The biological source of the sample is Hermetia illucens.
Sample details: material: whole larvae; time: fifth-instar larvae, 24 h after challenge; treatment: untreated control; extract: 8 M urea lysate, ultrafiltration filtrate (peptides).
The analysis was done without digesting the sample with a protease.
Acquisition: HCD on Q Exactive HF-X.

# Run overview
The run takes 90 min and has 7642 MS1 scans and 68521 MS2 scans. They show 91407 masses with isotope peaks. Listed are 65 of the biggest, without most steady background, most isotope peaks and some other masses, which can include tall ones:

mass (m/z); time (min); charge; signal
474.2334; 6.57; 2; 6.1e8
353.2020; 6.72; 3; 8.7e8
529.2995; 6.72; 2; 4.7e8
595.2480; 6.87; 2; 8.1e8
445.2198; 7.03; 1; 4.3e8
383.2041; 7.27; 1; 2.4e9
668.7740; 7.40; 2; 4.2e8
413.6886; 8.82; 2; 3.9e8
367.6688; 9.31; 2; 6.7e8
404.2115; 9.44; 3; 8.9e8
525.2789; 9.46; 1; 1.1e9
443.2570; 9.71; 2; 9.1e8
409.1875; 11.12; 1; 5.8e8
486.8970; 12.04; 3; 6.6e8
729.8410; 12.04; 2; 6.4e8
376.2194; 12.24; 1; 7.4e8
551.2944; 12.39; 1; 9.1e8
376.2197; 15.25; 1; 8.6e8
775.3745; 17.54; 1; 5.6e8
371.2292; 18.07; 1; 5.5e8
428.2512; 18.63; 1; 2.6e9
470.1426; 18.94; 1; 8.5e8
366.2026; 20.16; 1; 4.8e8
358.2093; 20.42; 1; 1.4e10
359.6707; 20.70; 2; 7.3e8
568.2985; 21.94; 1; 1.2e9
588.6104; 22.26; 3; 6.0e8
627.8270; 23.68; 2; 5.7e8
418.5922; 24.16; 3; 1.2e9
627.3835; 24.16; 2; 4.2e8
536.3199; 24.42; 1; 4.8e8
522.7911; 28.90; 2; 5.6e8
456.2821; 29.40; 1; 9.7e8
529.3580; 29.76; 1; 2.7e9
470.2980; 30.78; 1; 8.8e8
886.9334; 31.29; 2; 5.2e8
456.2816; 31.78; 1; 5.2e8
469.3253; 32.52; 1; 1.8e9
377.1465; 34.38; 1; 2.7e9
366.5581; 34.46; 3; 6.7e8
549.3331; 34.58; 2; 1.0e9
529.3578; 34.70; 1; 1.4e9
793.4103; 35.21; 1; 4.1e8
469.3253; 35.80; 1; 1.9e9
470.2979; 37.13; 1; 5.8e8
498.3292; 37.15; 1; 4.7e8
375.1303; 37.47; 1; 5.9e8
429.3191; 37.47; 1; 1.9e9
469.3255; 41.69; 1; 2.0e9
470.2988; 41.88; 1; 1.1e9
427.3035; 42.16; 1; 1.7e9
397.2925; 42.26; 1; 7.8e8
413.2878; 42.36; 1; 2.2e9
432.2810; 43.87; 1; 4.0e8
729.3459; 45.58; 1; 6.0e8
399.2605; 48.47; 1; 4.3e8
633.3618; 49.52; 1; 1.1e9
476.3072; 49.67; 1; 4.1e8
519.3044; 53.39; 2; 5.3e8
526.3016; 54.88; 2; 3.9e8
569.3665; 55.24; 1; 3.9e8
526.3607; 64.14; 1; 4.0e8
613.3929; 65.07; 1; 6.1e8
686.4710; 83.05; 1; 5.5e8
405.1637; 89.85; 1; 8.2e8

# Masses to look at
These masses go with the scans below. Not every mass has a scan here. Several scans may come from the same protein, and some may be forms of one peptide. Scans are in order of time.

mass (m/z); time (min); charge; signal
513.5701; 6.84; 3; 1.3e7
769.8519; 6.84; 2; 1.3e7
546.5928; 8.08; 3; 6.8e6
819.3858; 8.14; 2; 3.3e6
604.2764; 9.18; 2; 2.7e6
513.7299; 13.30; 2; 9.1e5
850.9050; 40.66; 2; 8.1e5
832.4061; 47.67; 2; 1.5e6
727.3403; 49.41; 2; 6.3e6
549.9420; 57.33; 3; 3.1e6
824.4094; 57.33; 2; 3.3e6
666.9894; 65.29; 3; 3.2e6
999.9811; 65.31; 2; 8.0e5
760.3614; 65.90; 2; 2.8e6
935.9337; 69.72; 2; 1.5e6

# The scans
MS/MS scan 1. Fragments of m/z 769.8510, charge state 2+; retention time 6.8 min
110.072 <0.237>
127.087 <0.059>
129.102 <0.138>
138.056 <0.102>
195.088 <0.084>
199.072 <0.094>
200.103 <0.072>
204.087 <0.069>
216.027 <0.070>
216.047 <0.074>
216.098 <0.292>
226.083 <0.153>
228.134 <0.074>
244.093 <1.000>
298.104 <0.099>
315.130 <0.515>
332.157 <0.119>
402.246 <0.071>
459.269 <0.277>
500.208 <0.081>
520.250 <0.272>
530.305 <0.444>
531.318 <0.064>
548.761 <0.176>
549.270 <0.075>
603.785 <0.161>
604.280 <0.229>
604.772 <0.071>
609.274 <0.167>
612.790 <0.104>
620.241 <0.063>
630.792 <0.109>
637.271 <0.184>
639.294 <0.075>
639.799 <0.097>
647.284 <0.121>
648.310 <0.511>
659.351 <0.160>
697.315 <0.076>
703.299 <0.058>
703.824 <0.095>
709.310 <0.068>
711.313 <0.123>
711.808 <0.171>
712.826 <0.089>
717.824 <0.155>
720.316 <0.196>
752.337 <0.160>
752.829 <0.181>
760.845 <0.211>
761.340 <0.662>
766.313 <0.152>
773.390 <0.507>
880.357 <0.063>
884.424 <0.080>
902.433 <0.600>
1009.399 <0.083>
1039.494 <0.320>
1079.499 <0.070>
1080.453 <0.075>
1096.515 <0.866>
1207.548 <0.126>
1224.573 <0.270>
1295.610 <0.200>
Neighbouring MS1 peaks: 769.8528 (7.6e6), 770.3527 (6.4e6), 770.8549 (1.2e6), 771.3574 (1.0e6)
Assignment: NEAQGHENEAGRQV [99%]
Fragment assignments:
b2+: 244.093
y10+: 1096.515
p-NH3++: 761.340
y8+: 902.433
b3+: 315.130
y12++: 648.310
y7+: 773.390
y5+: 530.305
y9+: 1039.494
a2+: 216.098
y4+: 459.269
y9++: 520.250
y11+: 1224.573
H immonium: 110.072
y11-NH3++: 604.280
p-H2O++: 760.845
y12+: 1295.610
b6+: 637.271
y10++: 548.761
a6+: 609.274
y11-H2O++: 603.785
y6+: 659.351
b2-H2O+: 226.083
b7+: 766.313
y11-NH3+: 1207.548
b13++: 711.313
b12++: 647.284
y11++: 612.790
b3-NH3+: 298.104
y12-NH3++: 639.799
y13-H2O++: 703.824
y13++: 712.826
internal GH: 195.088
b9+: 1009.399
b5+: 500.208
y8-H2O+: 884.424
y2-H2O+: 228.134
internal AQ: 200.103
y3+: 402.246
b6-NH3+: 620.241
b8+: 880.357

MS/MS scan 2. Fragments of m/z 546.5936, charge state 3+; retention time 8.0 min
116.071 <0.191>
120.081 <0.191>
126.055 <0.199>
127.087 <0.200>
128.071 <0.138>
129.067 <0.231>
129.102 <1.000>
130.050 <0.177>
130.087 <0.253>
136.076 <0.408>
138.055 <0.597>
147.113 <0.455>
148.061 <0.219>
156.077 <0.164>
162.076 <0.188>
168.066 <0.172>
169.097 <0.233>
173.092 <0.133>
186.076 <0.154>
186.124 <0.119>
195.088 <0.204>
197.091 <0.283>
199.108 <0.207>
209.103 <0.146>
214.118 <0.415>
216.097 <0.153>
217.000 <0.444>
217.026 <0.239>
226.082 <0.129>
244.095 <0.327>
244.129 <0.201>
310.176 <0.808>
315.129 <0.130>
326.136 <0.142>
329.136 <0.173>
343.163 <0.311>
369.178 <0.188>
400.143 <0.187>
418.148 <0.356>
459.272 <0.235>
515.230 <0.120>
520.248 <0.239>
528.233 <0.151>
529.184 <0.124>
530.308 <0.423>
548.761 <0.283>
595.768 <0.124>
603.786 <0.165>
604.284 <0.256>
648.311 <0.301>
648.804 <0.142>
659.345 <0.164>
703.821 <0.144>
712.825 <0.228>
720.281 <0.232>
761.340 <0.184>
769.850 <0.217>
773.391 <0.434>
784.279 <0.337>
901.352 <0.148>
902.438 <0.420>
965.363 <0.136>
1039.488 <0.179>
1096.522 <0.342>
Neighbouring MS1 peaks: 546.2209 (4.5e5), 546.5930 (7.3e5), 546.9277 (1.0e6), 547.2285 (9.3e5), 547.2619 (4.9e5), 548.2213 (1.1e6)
Against scan 1, this peptide measures about 99.07 Da heavier. Recurring here: that scan's y7+, y8+, y9+, y9++, y10+, y10++, y12++ and y13++. Moved by the same mass: scan 1's b2+ to 343.163 (b3+ here).
Assignment: VNEAQGHENEAGRQV [99%]
Fragment assignments:
y7+: 773.391
y5+: 530.308
y8+: 902.438
b2+: 214.118
y10+: 1096.522
b3+: 343.163
y12++: 648.311
b2-NH3+: 197.091
y10++: 548.761
y11-NH3++: 604.284
y9++: 520.248
y4+: 459.272
y13++: 712.825
y14++: 769.850
y14-NH3++: 761.340
y9+: 1039.488
y11-H2O++: 603.786
y6+: 659.345
y13-H2O++: 703.821
b3-NH3+: 326.136
internal NEA: 315.129
a2+: 186.124

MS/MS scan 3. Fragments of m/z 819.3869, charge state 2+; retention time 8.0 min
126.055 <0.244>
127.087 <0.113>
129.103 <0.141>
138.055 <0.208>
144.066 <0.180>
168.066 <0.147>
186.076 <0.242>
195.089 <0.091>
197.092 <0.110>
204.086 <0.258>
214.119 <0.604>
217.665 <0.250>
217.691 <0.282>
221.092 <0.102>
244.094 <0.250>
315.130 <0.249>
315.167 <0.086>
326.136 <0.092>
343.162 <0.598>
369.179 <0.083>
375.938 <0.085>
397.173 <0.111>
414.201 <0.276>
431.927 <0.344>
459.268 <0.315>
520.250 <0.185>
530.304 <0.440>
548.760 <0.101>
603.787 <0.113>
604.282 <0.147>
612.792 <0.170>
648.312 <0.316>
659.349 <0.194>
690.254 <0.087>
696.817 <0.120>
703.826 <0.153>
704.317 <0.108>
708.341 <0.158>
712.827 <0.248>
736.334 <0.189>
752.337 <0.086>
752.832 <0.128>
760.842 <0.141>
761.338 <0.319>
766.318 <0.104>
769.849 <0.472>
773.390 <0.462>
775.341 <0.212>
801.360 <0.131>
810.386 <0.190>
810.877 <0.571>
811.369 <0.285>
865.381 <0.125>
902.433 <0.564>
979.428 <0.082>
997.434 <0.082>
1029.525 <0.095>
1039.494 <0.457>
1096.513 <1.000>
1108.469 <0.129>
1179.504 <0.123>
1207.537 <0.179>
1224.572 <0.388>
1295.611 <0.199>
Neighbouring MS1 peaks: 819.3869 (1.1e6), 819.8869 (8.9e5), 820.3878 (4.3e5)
Same neutral mass as scan 2, in a different charge state and at about the same time. Shared peaks include scan 2's y8+, y9+, y9++, y10+, y10++, y12++, y13++ and y14++.
Assignment: VNEAQGHENEAGRQV [99%]
Fragment assignments:
y10+: 1096.513
b2+: 214.119
b3+: 343.162
p-NH3++: 810.877
y8+: 902.433
y14++: 769.849
y7+: 773.390
y9+: 1039.494
y5+: 530.304
y11+: 1224.572
y14-NH3++: 761.338
y12++: 648.312
y4+: 459.268
b4+: 414.201
internal NE: 244.094
internal NEA: 315.130
y13++: 712.827
y12+: 1295.611
y6+: 659.349
p-H2O++: 810.386
b7+: 736.334
y9++: 520.250
y11-NH3+: 1207.537
y11++: 612.792
a7+: 708.341
y13-H2O++: 703.826
y11-NH3++: 604.282
b14++: 760.842
b10+: 1108.469
b8+: 865.381
b11+: 1179.504
b13++: 696.817
y11-H2O++: 603.787
b4-NH3+: 397.173
b2-NH3+: 197.092
y13-NH3++: 704.317
y10++: 548.760
b3-NH3+: 326.136
internal GH: 195.089
b14-NH3++: 752.337
a3+: 315.167
b9+: 979.428

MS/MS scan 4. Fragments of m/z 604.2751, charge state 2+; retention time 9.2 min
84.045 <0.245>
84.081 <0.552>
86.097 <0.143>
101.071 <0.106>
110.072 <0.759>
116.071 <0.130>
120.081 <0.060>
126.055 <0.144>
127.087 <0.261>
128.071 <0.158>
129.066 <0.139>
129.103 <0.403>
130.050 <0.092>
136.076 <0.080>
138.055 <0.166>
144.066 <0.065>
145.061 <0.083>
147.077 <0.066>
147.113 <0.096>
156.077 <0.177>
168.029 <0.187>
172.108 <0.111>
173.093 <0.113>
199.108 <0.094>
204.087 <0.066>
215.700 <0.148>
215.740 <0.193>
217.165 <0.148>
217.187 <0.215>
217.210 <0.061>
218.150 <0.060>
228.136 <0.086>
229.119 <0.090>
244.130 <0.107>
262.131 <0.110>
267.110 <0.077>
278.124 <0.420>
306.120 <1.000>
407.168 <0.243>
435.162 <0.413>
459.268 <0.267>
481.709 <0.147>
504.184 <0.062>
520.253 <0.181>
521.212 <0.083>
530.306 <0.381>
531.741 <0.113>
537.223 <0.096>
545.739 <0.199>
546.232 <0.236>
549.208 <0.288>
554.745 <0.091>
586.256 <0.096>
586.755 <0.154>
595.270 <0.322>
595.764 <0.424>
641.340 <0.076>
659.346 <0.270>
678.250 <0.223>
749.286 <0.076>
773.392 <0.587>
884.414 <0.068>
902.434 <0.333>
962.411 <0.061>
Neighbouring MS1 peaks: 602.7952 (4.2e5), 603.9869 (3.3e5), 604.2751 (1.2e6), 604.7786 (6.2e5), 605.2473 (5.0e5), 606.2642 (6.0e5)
Compared with scan 1, this peptide measures about 331.15 Da lighter. Recurring here: that scan's y4+, y5+, y6+, y7+, y8+ and y9++. Moved by the same mass, divided by the ion's charge: scan 1's b6+ to 306.120 (b3+ here), b7+ to 435.162 (b4+ here), b8+ to 549.208 (b5+ here), b9+ to 678.250 (b6+ here), b12++ to 481.709 (b9++ here).
Assignment: [-17.0265]-QGHENEAGRQV [99%]
Fragment assignments:
b3+: 306.120
H immonium: 110.072
y7+: 773.392
p-NH3++: 595.764
a3+: 278.124
b4+: 435.162
y5+: 530.306
y8+: 902.434
p-H2O++: 595.270
b5+: 549.208
y6+: 659.346
y4+: 459.268
a1+: 84.045
a4+: 407.168
b6+: 678.250
b10++: 545.739
y9++: 520.253
b9++: 481.709
internal AG: 129.066
Q immonium: 101.071
b10-NH3++: 537.223
y2-NH3+: 229.119
y2-H2O+: 228.136
a5+: 521.212
internal HE: 267.110
b7+: 749.286
y6-H2O+: 641.340
b9+: 962.411

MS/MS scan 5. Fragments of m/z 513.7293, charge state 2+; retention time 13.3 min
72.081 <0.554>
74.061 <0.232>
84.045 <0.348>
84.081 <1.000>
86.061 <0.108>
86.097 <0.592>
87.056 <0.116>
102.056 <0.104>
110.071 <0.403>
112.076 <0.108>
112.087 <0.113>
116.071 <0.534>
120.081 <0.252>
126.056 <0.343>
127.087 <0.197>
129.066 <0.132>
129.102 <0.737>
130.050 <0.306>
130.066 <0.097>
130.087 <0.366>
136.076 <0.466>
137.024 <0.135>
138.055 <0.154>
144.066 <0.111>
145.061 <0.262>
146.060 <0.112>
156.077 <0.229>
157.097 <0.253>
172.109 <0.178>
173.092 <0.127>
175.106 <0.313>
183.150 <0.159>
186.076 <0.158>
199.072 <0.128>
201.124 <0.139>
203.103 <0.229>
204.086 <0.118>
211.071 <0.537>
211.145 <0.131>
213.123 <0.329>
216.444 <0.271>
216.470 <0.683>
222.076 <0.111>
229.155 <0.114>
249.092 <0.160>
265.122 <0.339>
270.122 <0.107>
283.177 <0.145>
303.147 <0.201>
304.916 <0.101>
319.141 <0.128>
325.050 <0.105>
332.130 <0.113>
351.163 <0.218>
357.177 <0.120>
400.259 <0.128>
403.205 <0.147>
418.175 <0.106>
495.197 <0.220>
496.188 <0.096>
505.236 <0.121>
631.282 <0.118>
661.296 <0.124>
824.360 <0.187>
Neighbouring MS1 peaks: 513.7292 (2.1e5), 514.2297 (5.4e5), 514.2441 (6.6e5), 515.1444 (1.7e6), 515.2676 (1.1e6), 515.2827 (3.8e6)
Assignment: TTYDKDHF [45%]
Fragment assignments:
K-NH3 immonium: 84.081
Y immonium: 136.076
H immonium: 110.071
y4-NH3++: 265.122
a2+: 175.106
F immonium: 120.081
a1+: 74.061
b2+: 203.103
y2+: 303.147
y6+: 824.360
y5+: 661.296
y3+: 418.175

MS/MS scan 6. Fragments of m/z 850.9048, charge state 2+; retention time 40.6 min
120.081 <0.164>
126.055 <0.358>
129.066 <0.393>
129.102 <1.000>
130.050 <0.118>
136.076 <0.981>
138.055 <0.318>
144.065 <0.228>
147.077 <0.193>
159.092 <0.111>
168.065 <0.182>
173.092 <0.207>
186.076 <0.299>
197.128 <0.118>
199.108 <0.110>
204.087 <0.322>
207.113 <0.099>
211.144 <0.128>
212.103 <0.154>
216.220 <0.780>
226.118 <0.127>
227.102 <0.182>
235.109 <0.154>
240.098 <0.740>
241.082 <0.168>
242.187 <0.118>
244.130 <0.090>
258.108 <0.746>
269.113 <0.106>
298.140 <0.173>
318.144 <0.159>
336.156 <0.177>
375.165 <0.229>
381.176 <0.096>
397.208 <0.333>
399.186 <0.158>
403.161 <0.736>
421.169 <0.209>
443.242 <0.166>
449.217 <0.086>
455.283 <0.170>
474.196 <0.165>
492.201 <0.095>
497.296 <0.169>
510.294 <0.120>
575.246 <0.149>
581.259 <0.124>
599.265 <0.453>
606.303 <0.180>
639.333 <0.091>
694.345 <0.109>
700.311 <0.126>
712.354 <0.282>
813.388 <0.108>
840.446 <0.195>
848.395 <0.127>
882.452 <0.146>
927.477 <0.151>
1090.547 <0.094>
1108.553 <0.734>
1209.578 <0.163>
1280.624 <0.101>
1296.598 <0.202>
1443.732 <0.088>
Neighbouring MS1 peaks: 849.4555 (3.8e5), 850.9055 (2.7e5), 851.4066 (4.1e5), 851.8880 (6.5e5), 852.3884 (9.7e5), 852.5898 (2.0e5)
Assignment: EQYATPEATAEIKSY [99%]
Fragment assignments:
Y immonium: 136.076
b2+: 258.108
b2-H2O+: 240.098
b3-H2O+: 403.161
y10+: 1108.553
internal PEATAE: 599.265
y3+: 397.208
b3+: 421.169
internal YAT: 336.156
internal PEA: 298.140
b2-NH3+: 241.082
b4-H2O+: 474.196
y11+: 1209.578
internal YAT-H2O: 318.144
internal ATPE: 399.186
b5-H2O+: 575.246
y8+: 882.452
internal ATA-H2O: 226.118
y4+: 510.294
y2+: 269.113
y12+: 1280.624
b4+: 492.201
y10-H2O+: 1090.547
y5+: 639.333
internal ATA: 244.130

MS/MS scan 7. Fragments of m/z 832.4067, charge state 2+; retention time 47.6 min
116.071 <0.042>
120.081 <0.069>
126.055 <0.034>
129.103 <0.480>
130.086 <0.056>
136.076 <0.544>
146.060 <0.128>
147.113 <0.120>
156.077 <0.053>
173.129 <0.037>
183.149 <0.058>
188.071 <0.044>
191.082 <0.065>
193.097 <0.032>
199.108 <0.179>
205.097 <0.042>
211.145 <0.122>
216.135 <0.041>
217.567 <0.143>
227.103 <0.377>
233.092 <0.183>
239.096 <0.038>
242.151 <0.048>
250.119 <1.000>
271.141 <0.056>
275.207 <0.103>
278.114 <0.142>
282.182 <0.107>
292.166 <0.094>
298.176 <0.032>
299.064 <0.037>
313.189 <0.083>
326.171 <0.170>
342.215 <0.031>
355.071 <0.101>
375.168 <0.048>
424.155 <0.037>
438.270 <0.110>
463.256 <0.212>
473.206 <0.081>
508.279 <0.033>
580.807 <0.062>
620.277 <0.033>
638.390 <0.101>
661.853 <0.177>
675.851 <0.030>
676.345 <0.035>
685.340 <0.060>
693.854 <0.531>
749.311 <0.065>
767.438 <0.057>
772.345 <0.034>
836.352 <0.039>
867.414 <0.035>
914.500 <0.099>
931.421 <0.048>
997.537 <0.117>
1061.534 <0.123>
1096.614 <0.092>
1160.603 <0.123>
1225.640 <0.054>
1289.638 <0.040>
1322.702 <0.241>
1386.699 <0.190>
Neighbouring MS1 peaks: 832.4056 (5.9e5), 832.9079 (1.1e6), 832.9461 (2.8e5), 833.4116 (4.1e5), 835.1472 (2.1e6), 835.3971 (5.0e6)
Assignment: NYPEVM[+15.9949]FESIYKK [99%]
Fragment assignments:
a2+: 250.119
Y immonium: 136.076
y11++: 693.854
y1-H2O+: 129.103
internal PE: 227.103
y11-CH4SO+: 1322.702
y11+: 1386.699
internal PE-CO: 199.108
y11-CH4SO++: 661.853
internal PEV: 326.171
b2+: 278.114
y8+: 1061.534
y9+: 1160.603
y1+: 147.113
y8-CH4SO+: 997.537
y3+: 438.270
y2+: 275.207
y5+: 638.390
y7+: 914.500
internal YK: 292.166
internal PEVM[+15.9949]: 473.206
F immonium: 120.081
y9++: 580.807
y11-NH3++: 685.340
y6+: 767.438
y1-NH3+: 130.086
y10-CH4SO+: 1225.640
b3+: 375.168
y10+: 1289.638
internal M[+15.9949]FE: 424.155
internal PEVM[+15.9949]F: 620.277

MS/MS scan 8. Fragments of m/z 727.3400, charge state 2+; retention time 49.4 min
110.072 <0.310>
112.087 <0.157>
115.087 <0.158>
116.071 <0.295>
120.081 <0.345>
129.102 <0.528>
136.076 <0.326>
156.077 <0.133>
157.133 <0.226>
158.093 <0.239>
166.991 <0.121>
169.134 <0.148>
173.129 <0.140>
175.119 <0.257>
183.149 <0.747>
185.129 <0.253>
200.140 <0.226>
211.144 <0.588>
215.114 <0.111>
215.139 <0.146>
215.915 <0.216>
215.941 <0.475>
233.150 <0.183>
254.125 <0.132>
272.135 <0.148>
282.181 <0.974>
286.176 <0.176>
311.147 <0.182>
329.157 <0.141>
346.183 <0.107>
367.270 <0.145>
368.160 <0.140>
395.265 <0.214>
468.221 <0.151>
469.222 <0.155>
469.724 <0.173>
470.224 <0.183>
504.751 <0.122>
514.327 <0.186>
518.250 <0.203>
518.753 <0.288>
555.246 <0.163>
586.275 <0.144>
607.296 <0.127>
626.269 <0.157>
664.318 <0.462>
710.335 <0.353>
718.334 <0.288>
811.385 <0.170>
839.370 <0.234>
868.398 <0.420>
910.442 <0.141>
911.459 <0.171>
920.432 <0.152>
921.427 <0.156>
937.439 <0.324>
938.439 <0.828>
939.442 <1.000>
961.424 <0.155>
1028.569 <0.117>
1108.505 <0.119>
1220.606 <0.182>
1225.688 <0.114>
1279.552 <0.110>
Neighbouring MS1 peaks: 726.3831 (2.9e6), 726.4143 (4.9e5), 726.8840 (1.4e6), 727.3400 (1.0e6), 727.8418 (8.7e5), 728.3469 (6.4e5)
Assignment: [-17.0265]-QFGGGRGFGGGFGGGR [90%]
Fragment assignments:
y8+: 664.318
y10+: 868.398
F immonium: 120.081
p-H2O++: 718.334
y1+: 175.119
y1-NH3+: 158.093
y9+: 811.385
R-NH3 immonium: 112.087
b7-NH3+: 626.269
b11+: 961.424
y3-NH3+: 272.135
b6+: 586.275
y4-NH3+: 329.157
y7+: 607.296
b12+: 1108.505
y2-NH3+: 215.114
b15+: 1279.552
y4+: 346.183

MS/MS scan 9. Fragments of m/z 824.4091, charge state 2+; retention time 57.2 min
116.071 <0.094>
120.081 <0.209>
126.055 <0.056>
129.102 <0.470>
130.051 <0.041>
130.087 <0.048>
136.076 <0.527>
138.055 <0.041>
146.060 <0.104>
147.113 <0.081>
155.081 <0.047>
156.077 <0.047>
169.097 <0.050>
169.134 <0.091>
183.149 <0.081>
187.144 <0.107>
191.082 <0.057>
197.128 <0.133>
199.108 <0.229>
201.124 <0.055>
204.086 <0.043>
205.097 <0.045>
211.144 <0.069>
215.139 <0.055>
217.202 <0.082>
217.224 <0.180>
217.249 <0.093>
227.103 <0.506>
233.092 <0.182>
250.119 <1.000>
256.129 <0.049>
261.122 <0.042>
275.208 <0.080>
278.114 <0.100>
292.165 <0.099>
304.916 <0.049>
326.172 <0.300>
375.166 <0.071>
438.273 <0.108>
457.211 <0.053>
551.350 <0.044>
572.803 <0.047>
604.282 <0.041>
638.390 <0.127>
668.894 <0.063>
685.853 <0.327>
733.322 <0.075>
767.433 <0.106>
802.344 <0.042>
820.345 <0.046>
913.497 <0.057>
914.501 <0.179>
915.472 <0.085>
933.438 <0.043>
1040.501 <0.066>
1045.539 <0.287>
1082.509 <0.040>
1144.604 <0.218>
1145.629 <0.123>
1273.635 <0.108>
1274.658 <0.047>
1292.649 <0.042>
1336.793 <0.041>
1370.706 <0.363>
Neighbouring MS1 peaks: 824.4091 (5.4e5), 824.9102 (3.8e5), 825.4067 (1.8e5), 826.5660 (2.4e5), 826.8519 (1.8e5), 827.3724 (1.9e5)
Relative to scan 7, this peptide measures about 16.00 Da lighter. Recurring here: scan 7's b2+, b3+, y1+, y2+, y3+, y5+, y6+ and y7+. Moved by the same mass, divided by the ion's charge: that scan's y8+ to 1045.539, y9+ to 1144.604, y9++ to 572.803, y10+ to 1273.635, y11+ to 1370.706.
Assignment: NYPEVMFESIYKK [99%]
Fragment assignments:
a2+: 250.119
Y immonium: 136.076
internal PE: 227.103
y1-H2O+: 129.102
y11+: 1370.706
y11++: 685.853
internal PEV: 326.172
y8+: 1045.539
internal PE-CO: 199.108
y9+: 1144.604
F immonium: 120.081
y7+: 914.501
y5+: 638.390
y3+: 438.273
y10+: 1273.635
y6+: 767.433
b2+: 278.114
internal YK: 292.165
y1+: 147.113
y2+: 275.208
internal PEVMFE: 733.322
b3+: 375.166
internal SI: 201.124
internal PEVM: 457.211
y1-NH3+: 130.087
y9++: 572.803
y4+: 551.350
internal YP: 261.122
internal PEVMF: 604.282

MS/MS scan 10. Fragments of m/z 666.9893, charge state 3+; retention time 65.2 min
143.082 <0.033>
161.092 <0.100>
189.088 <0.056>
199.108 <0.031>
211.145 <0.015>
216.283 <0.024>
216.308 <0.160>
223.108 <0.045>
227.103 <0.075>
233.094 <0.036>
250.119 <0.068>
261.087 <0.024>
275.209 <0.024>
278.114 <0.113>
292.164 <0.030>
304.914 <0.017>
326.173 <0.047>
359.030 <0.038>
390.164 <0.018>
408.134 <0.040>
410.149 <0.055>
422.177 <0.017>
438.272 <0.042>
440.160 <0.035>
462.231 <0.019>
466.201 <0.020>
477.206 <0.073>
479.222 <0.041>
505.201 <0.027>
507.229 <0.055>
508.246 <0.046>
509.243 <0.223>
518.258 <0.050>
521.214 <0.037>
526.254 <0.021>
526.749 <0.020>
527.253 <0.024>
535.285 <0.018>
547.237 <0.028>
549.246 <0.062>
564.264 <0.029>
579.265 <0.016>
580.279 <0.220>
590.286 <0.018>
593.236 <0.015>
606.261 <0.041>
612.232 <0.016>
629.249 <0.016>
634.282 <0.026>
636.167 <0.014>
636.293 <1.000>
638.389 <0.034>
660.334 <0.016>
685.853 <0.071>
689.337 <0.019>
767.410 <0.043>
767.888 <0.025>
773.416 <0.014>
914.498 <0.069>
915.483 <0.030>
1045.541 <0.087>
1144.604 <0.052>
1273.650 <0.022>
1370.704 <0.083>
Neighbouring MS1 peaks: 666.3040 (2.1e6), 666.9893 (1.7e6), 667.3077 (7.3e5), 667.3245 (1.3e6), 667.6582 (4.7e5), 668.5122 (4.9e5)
Against scan 9, this peptide measures about 351.14 Da heavier. The peaks in common include scan 9's y3+, y5+, y7+, y8+, y9+, y10+, y11+ and y11++. Shifted by that mass: that scan's b2+ to 629.249 (b5+ here).
Assignment: TSYNYPEVMFESIYKK [99%]
Fragment assignments:
a2+: 161.092
y8+: 1045.541
y11+: 1370.704
y11++: 685.853
y7+: 914.498
b2+: 189.088
y9+: 1144.604
y3+: 438.272
y5+: 638.389
y2+: 275.209
y10+: 1273.650
b4+: 466.201
b5+: 629.249
b5-NH3+: 612.232

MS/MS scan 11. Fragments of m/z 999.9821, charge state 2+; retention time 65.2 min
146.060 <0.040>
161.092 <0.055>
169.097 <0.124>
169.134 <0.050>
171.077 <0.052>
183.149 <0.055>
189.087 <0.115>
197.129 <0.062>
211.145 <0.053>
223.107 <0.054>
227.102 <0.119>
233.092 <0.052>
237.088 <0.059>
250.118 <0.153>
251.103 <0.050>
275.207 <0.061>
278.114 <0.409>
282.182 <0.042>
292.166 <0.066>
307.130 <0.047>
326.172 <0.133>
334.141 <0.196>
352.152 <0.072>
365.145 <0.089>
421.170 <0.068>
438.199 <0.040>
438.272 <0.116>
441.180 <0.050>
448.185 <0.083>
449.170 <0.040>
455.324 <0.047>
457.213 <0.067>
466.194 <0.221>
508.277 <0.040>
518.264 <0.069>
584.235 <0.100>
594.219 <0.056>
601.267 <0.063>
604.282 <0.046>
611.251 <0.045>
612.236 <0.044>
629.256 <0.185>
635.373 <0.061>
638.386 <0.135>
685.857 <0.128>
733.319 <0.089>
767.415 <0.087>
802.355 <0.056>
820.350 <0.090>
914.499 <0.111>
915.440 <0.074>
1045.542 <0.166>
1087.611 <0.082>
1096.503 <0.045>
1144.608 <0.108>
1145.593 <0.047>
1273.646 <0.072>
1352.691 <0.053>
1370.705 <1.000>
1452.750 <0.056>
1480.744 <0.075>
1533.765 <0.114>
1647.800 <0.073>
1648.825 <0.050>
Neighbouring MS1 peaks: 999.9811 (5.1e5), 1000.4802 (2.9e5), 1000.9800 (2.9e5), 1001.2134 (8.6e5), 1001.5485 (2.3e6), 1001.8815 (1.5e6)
Same neutral mass as scan 10, in a different charge state and at about the same time. Shared peaks include that scan's y3+, y5+, y7+, y8+, y9+, y10+, y11+ and y11++.
Assignment: TSYNYPEVMFESIYKK [99%]
Fragment assignments:
y11+: 1370.705
internal YN: 278.114
b4+: 466.194
b3-H2O+: 334.141
b5+: 629.256
y8+: 1045.542
internal YN-CO: 250.118
y5+: 638.386
internal PEV: 326.172
y11++: 685.857
internal PE: 227.102
y3+: 438.272
b2+: 189.087
y12+: 1533.765
y7+: 914.499
y9+: 1144.608
internal PEVMFE: 733.319
internal SYN: 365.145
b4-H2O+: 448.185
y13+: 1647.800
b3+: 352.152
y10+: 1273.646
internal PEVM: 457.213
internal YK: 292.166
a5+: 601.267
y2+: 275.207
a2+: 161.092
internal SY-CO: 223.107
y11-H2O+: 1352.691
b2-H2O+: 171.077
internal SY-H2O: 233.092
internal SY: 251.103
internal YNY: 441.180
internal PEVMF: 604.282
b5-H2O+: 611.251
b5-NH3+: 612.236
a4+: 438.199
b4-NH3+: 449.170

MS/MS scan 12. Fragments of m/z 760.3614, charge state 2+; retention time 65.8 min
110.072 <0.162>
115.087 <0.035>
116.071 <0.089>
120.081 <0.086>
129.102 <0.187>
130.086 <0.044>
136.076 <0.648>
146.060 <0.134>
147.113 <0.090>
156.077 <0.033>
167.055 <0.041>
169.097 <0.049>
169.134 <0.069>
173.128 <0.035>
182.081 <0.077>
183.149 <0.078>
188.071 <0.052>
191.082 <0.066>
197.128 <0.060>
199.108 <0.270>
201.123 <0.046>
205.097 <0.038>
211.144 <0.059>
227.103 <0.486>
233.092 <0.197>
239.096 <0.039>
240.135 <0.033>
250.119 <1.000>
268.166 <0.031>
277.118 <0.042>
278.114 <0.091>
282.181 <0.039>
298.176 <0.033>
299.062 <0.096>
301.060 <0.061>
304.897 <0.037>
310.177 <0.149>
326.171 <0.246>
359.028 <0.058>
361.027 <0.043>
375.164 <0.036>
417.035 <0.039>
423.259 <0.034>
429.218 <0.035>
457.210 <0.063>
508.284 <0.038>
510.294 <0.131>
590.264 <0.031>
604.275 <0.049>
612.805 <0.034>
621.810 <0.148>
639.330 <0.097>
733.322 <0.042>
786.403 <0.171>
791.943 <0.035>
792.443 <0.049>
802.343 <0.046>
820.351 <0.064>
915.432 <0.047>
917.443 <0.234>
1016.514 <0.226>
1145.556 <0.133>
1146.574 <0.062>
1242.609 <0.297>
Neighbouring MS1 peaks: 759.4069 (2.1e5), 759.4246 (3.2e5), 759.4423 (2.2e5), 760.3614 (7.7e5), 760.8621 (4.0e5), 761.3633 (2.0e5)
Relative to scan 9, the neutral mass is about 128.10 Da lighter. The peaks in common include scan 9's b2+, b3+ and y1+. Shifted by that mass: scan 9's y3+ to 310.177 (y2+ here), y4+ to 423.259 (y3+ here), y5+ to 510.294 (y4+ here), y6+ to 639.330 (y5+ here), y7+ to 786.403 (y6+ here).
Assignment: NYPEVMFESIYK [99%]
Fragment assignments:
a2+: 250.119
Y immonium: 136.076
internal PE: 227.103
y10+: 1242.609
internal PE-CO: 199.108
internal PEV: 326.171
y7+: 917.443
y8+: 1016.514
y1-H2O+: 129.102
y6+: 786.403
y2+: 310.177
y10++: 621.810
y9+: 1145.556
y4+: 510.294
y5+: 639.330
b2+: 278.114
y1+: 147.113
F immonium: 120.081
internal PEVM: 457.210
internal SI: 201.123
y1-NH3+: 130.086
internal FE: 277.118
internal PEVMFE: 733.322
b3+: 375.164
internal SI-CO: 173.128
y10-H2O++: 612.805
y3+: 423.259

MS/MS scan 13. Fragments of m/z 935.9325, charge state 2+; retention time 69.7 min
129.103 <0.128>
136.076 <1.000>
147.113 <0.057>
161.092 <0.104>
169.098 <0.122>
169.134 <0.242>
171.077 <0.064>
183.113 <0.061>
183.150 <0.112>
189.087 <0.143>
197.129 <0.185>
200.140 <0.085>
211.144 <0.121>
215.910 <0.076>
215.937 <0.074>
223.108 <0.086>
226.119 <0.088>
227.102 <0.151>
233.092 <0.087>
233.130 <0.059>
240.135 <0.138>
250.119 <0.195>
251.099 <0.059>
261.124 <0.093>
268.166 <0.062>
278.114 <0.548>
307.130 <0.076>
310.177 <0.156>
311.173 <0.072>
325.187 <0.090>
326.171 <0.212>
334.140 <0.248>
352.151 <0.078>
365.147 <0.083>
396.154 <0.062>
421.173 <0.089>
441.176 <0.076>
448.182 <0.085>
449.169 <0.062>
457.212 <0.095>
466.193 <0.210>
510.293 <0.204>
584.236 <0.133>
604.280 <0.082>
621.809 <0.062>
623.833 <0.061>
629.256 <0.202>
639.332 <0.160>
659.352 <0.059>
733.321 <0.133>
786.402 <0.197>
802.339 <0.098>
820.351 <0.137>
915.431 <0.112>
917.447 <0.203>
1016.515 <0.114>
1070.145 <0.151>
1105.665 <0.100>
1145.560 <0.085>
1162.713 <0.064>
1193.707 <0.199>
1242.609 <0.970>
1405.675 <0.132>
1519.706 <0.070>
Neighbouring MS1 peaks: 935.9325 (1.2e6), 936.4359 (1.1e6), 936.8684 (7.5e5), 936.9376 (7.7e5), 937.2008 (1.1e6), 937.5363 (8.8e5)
Compared with scan 10, this peptide measures about 128.10 Da lighter. Recurring here: that scan's b2+, b4+ and b5+. Shifted by that mass: scan 10's y2+ to 147.113 (y1+ here), y3+ to 310.177 (y2+ here), y5+ to 510.293 (y4+ here), y7+ to 786.402 (y6+ here), y8+ to 917.447 (y7+ here).
Assignment: TSYNYPEVMFESIYK [99%]
Fragment assignments:
Y immonium: 136.076
y10+: 1242.609
internal YN: 278.114
b3-H2O+: 334.140
internal PEV: 326.171
b4+: 466.193
y4+: 510.293
y7+: 917.447
b5+: 629.256
y6+: 786.402
internal YN-CO: 250.119
y5+: 639.332
y2+: 310.177
internal PE: 227.102
b2+: 189.087
internal PEVMFE: 733.321
y11+: 1405.675
y1-H2O+: 129.103
y8+: 1016.515
a2+: 161.092
internal PEVM: 457.212
internal YP: 261.124
b4-H2O+: 448.182
y9+: 1145.560
internal SYN: 365.147
internal PEVMF: 604.280
b3+: 352.151
internal YNY: 441.176
y12+: 1519.706
b2-H2O+: 171.077
b4-NH3+: 449.169
y10++: 621.809
internal YP-CO: 233.130
y1+: 147.113

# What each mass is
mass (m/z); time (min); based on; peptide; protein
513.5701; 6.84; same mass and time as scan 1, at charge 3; NEAQGHENEAGRQV; Uncharacterized protein (A0A7R8U9Q1)
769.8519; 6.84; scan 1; NEAQGHENEAGRQV; Uncharacterized protein (A0A7R8U9Q1)
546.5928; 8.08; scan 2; VNEAQGHENEAGRQV; Uncharacterized protein (A0A7R8U9Q1)
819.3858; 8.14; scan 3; VNEAQGHENEAGRQV; Uncharacterized protein (A0A7R8U9Q1)
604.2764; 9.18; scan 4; [-17.0265]-QGHENEAGRQV; Uncharacterized protein (A0A7R8U9Q1)
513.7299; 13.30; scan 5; TTYDKDHF (only a guess); Multiple inositol polyphosphate phosphatase 1 (A0A7R8UKQ6), if the peptide is right
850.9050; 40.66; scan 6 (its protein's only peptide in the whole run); EQYATPEATAEIKSY; Pupal cuticle protein Edg-78E (A0A7R8YNH0) (rests on one peptide)
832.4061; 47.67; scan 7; NYPEVM[+15.9949]FESIYKK; Uncharacterized protein (A0A7R8UJC0)
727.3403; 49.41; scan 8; [-17.0265]-QFGGGRGFGGGFGGGR; Uncharacterized protein (A0A7R8U9Q1)
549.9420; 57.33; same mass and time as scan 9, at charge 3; NYPEVMFESIYKK; Uncharacterized protein (A0A7R8UJC0)
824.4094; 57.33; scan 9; NYPEVMFESIYKK; Uncharacterized protein (A0A7R8UJC0)
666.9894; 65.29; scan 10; TSYNYPEVMFESIYKK; Uncharacterized protein (A0A7R8UJC0)
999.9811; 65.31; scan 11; TSYNYPEVMFESIYKK; Uncharacterized protein (A0A7R8UJC0)
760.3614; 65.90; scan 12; NYPEVMFESIYK; Uncharacterized protein (A0A7R8UJC0)
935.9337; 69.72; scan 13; TSYNYPEVMFESIYK; Uncharacterized protein (A0A7R8UJC0)

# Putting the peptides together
- Scans 1, 2, 3, 4 and 8: 4 peptides of Uncharacterized protein (HERILL_LOCUS144, A0A7R8U9Q1). These scans cover residues 34-48 and 50-65 of its 117 residues.
- Scans 7, 9, 10, 11, 12 and 13: 4 peptides of Uncharacterized protein (HERILL_LOCUS4192, A0A7R8UJC0). These scans cover residues 1085-1100 of its 1100 residues.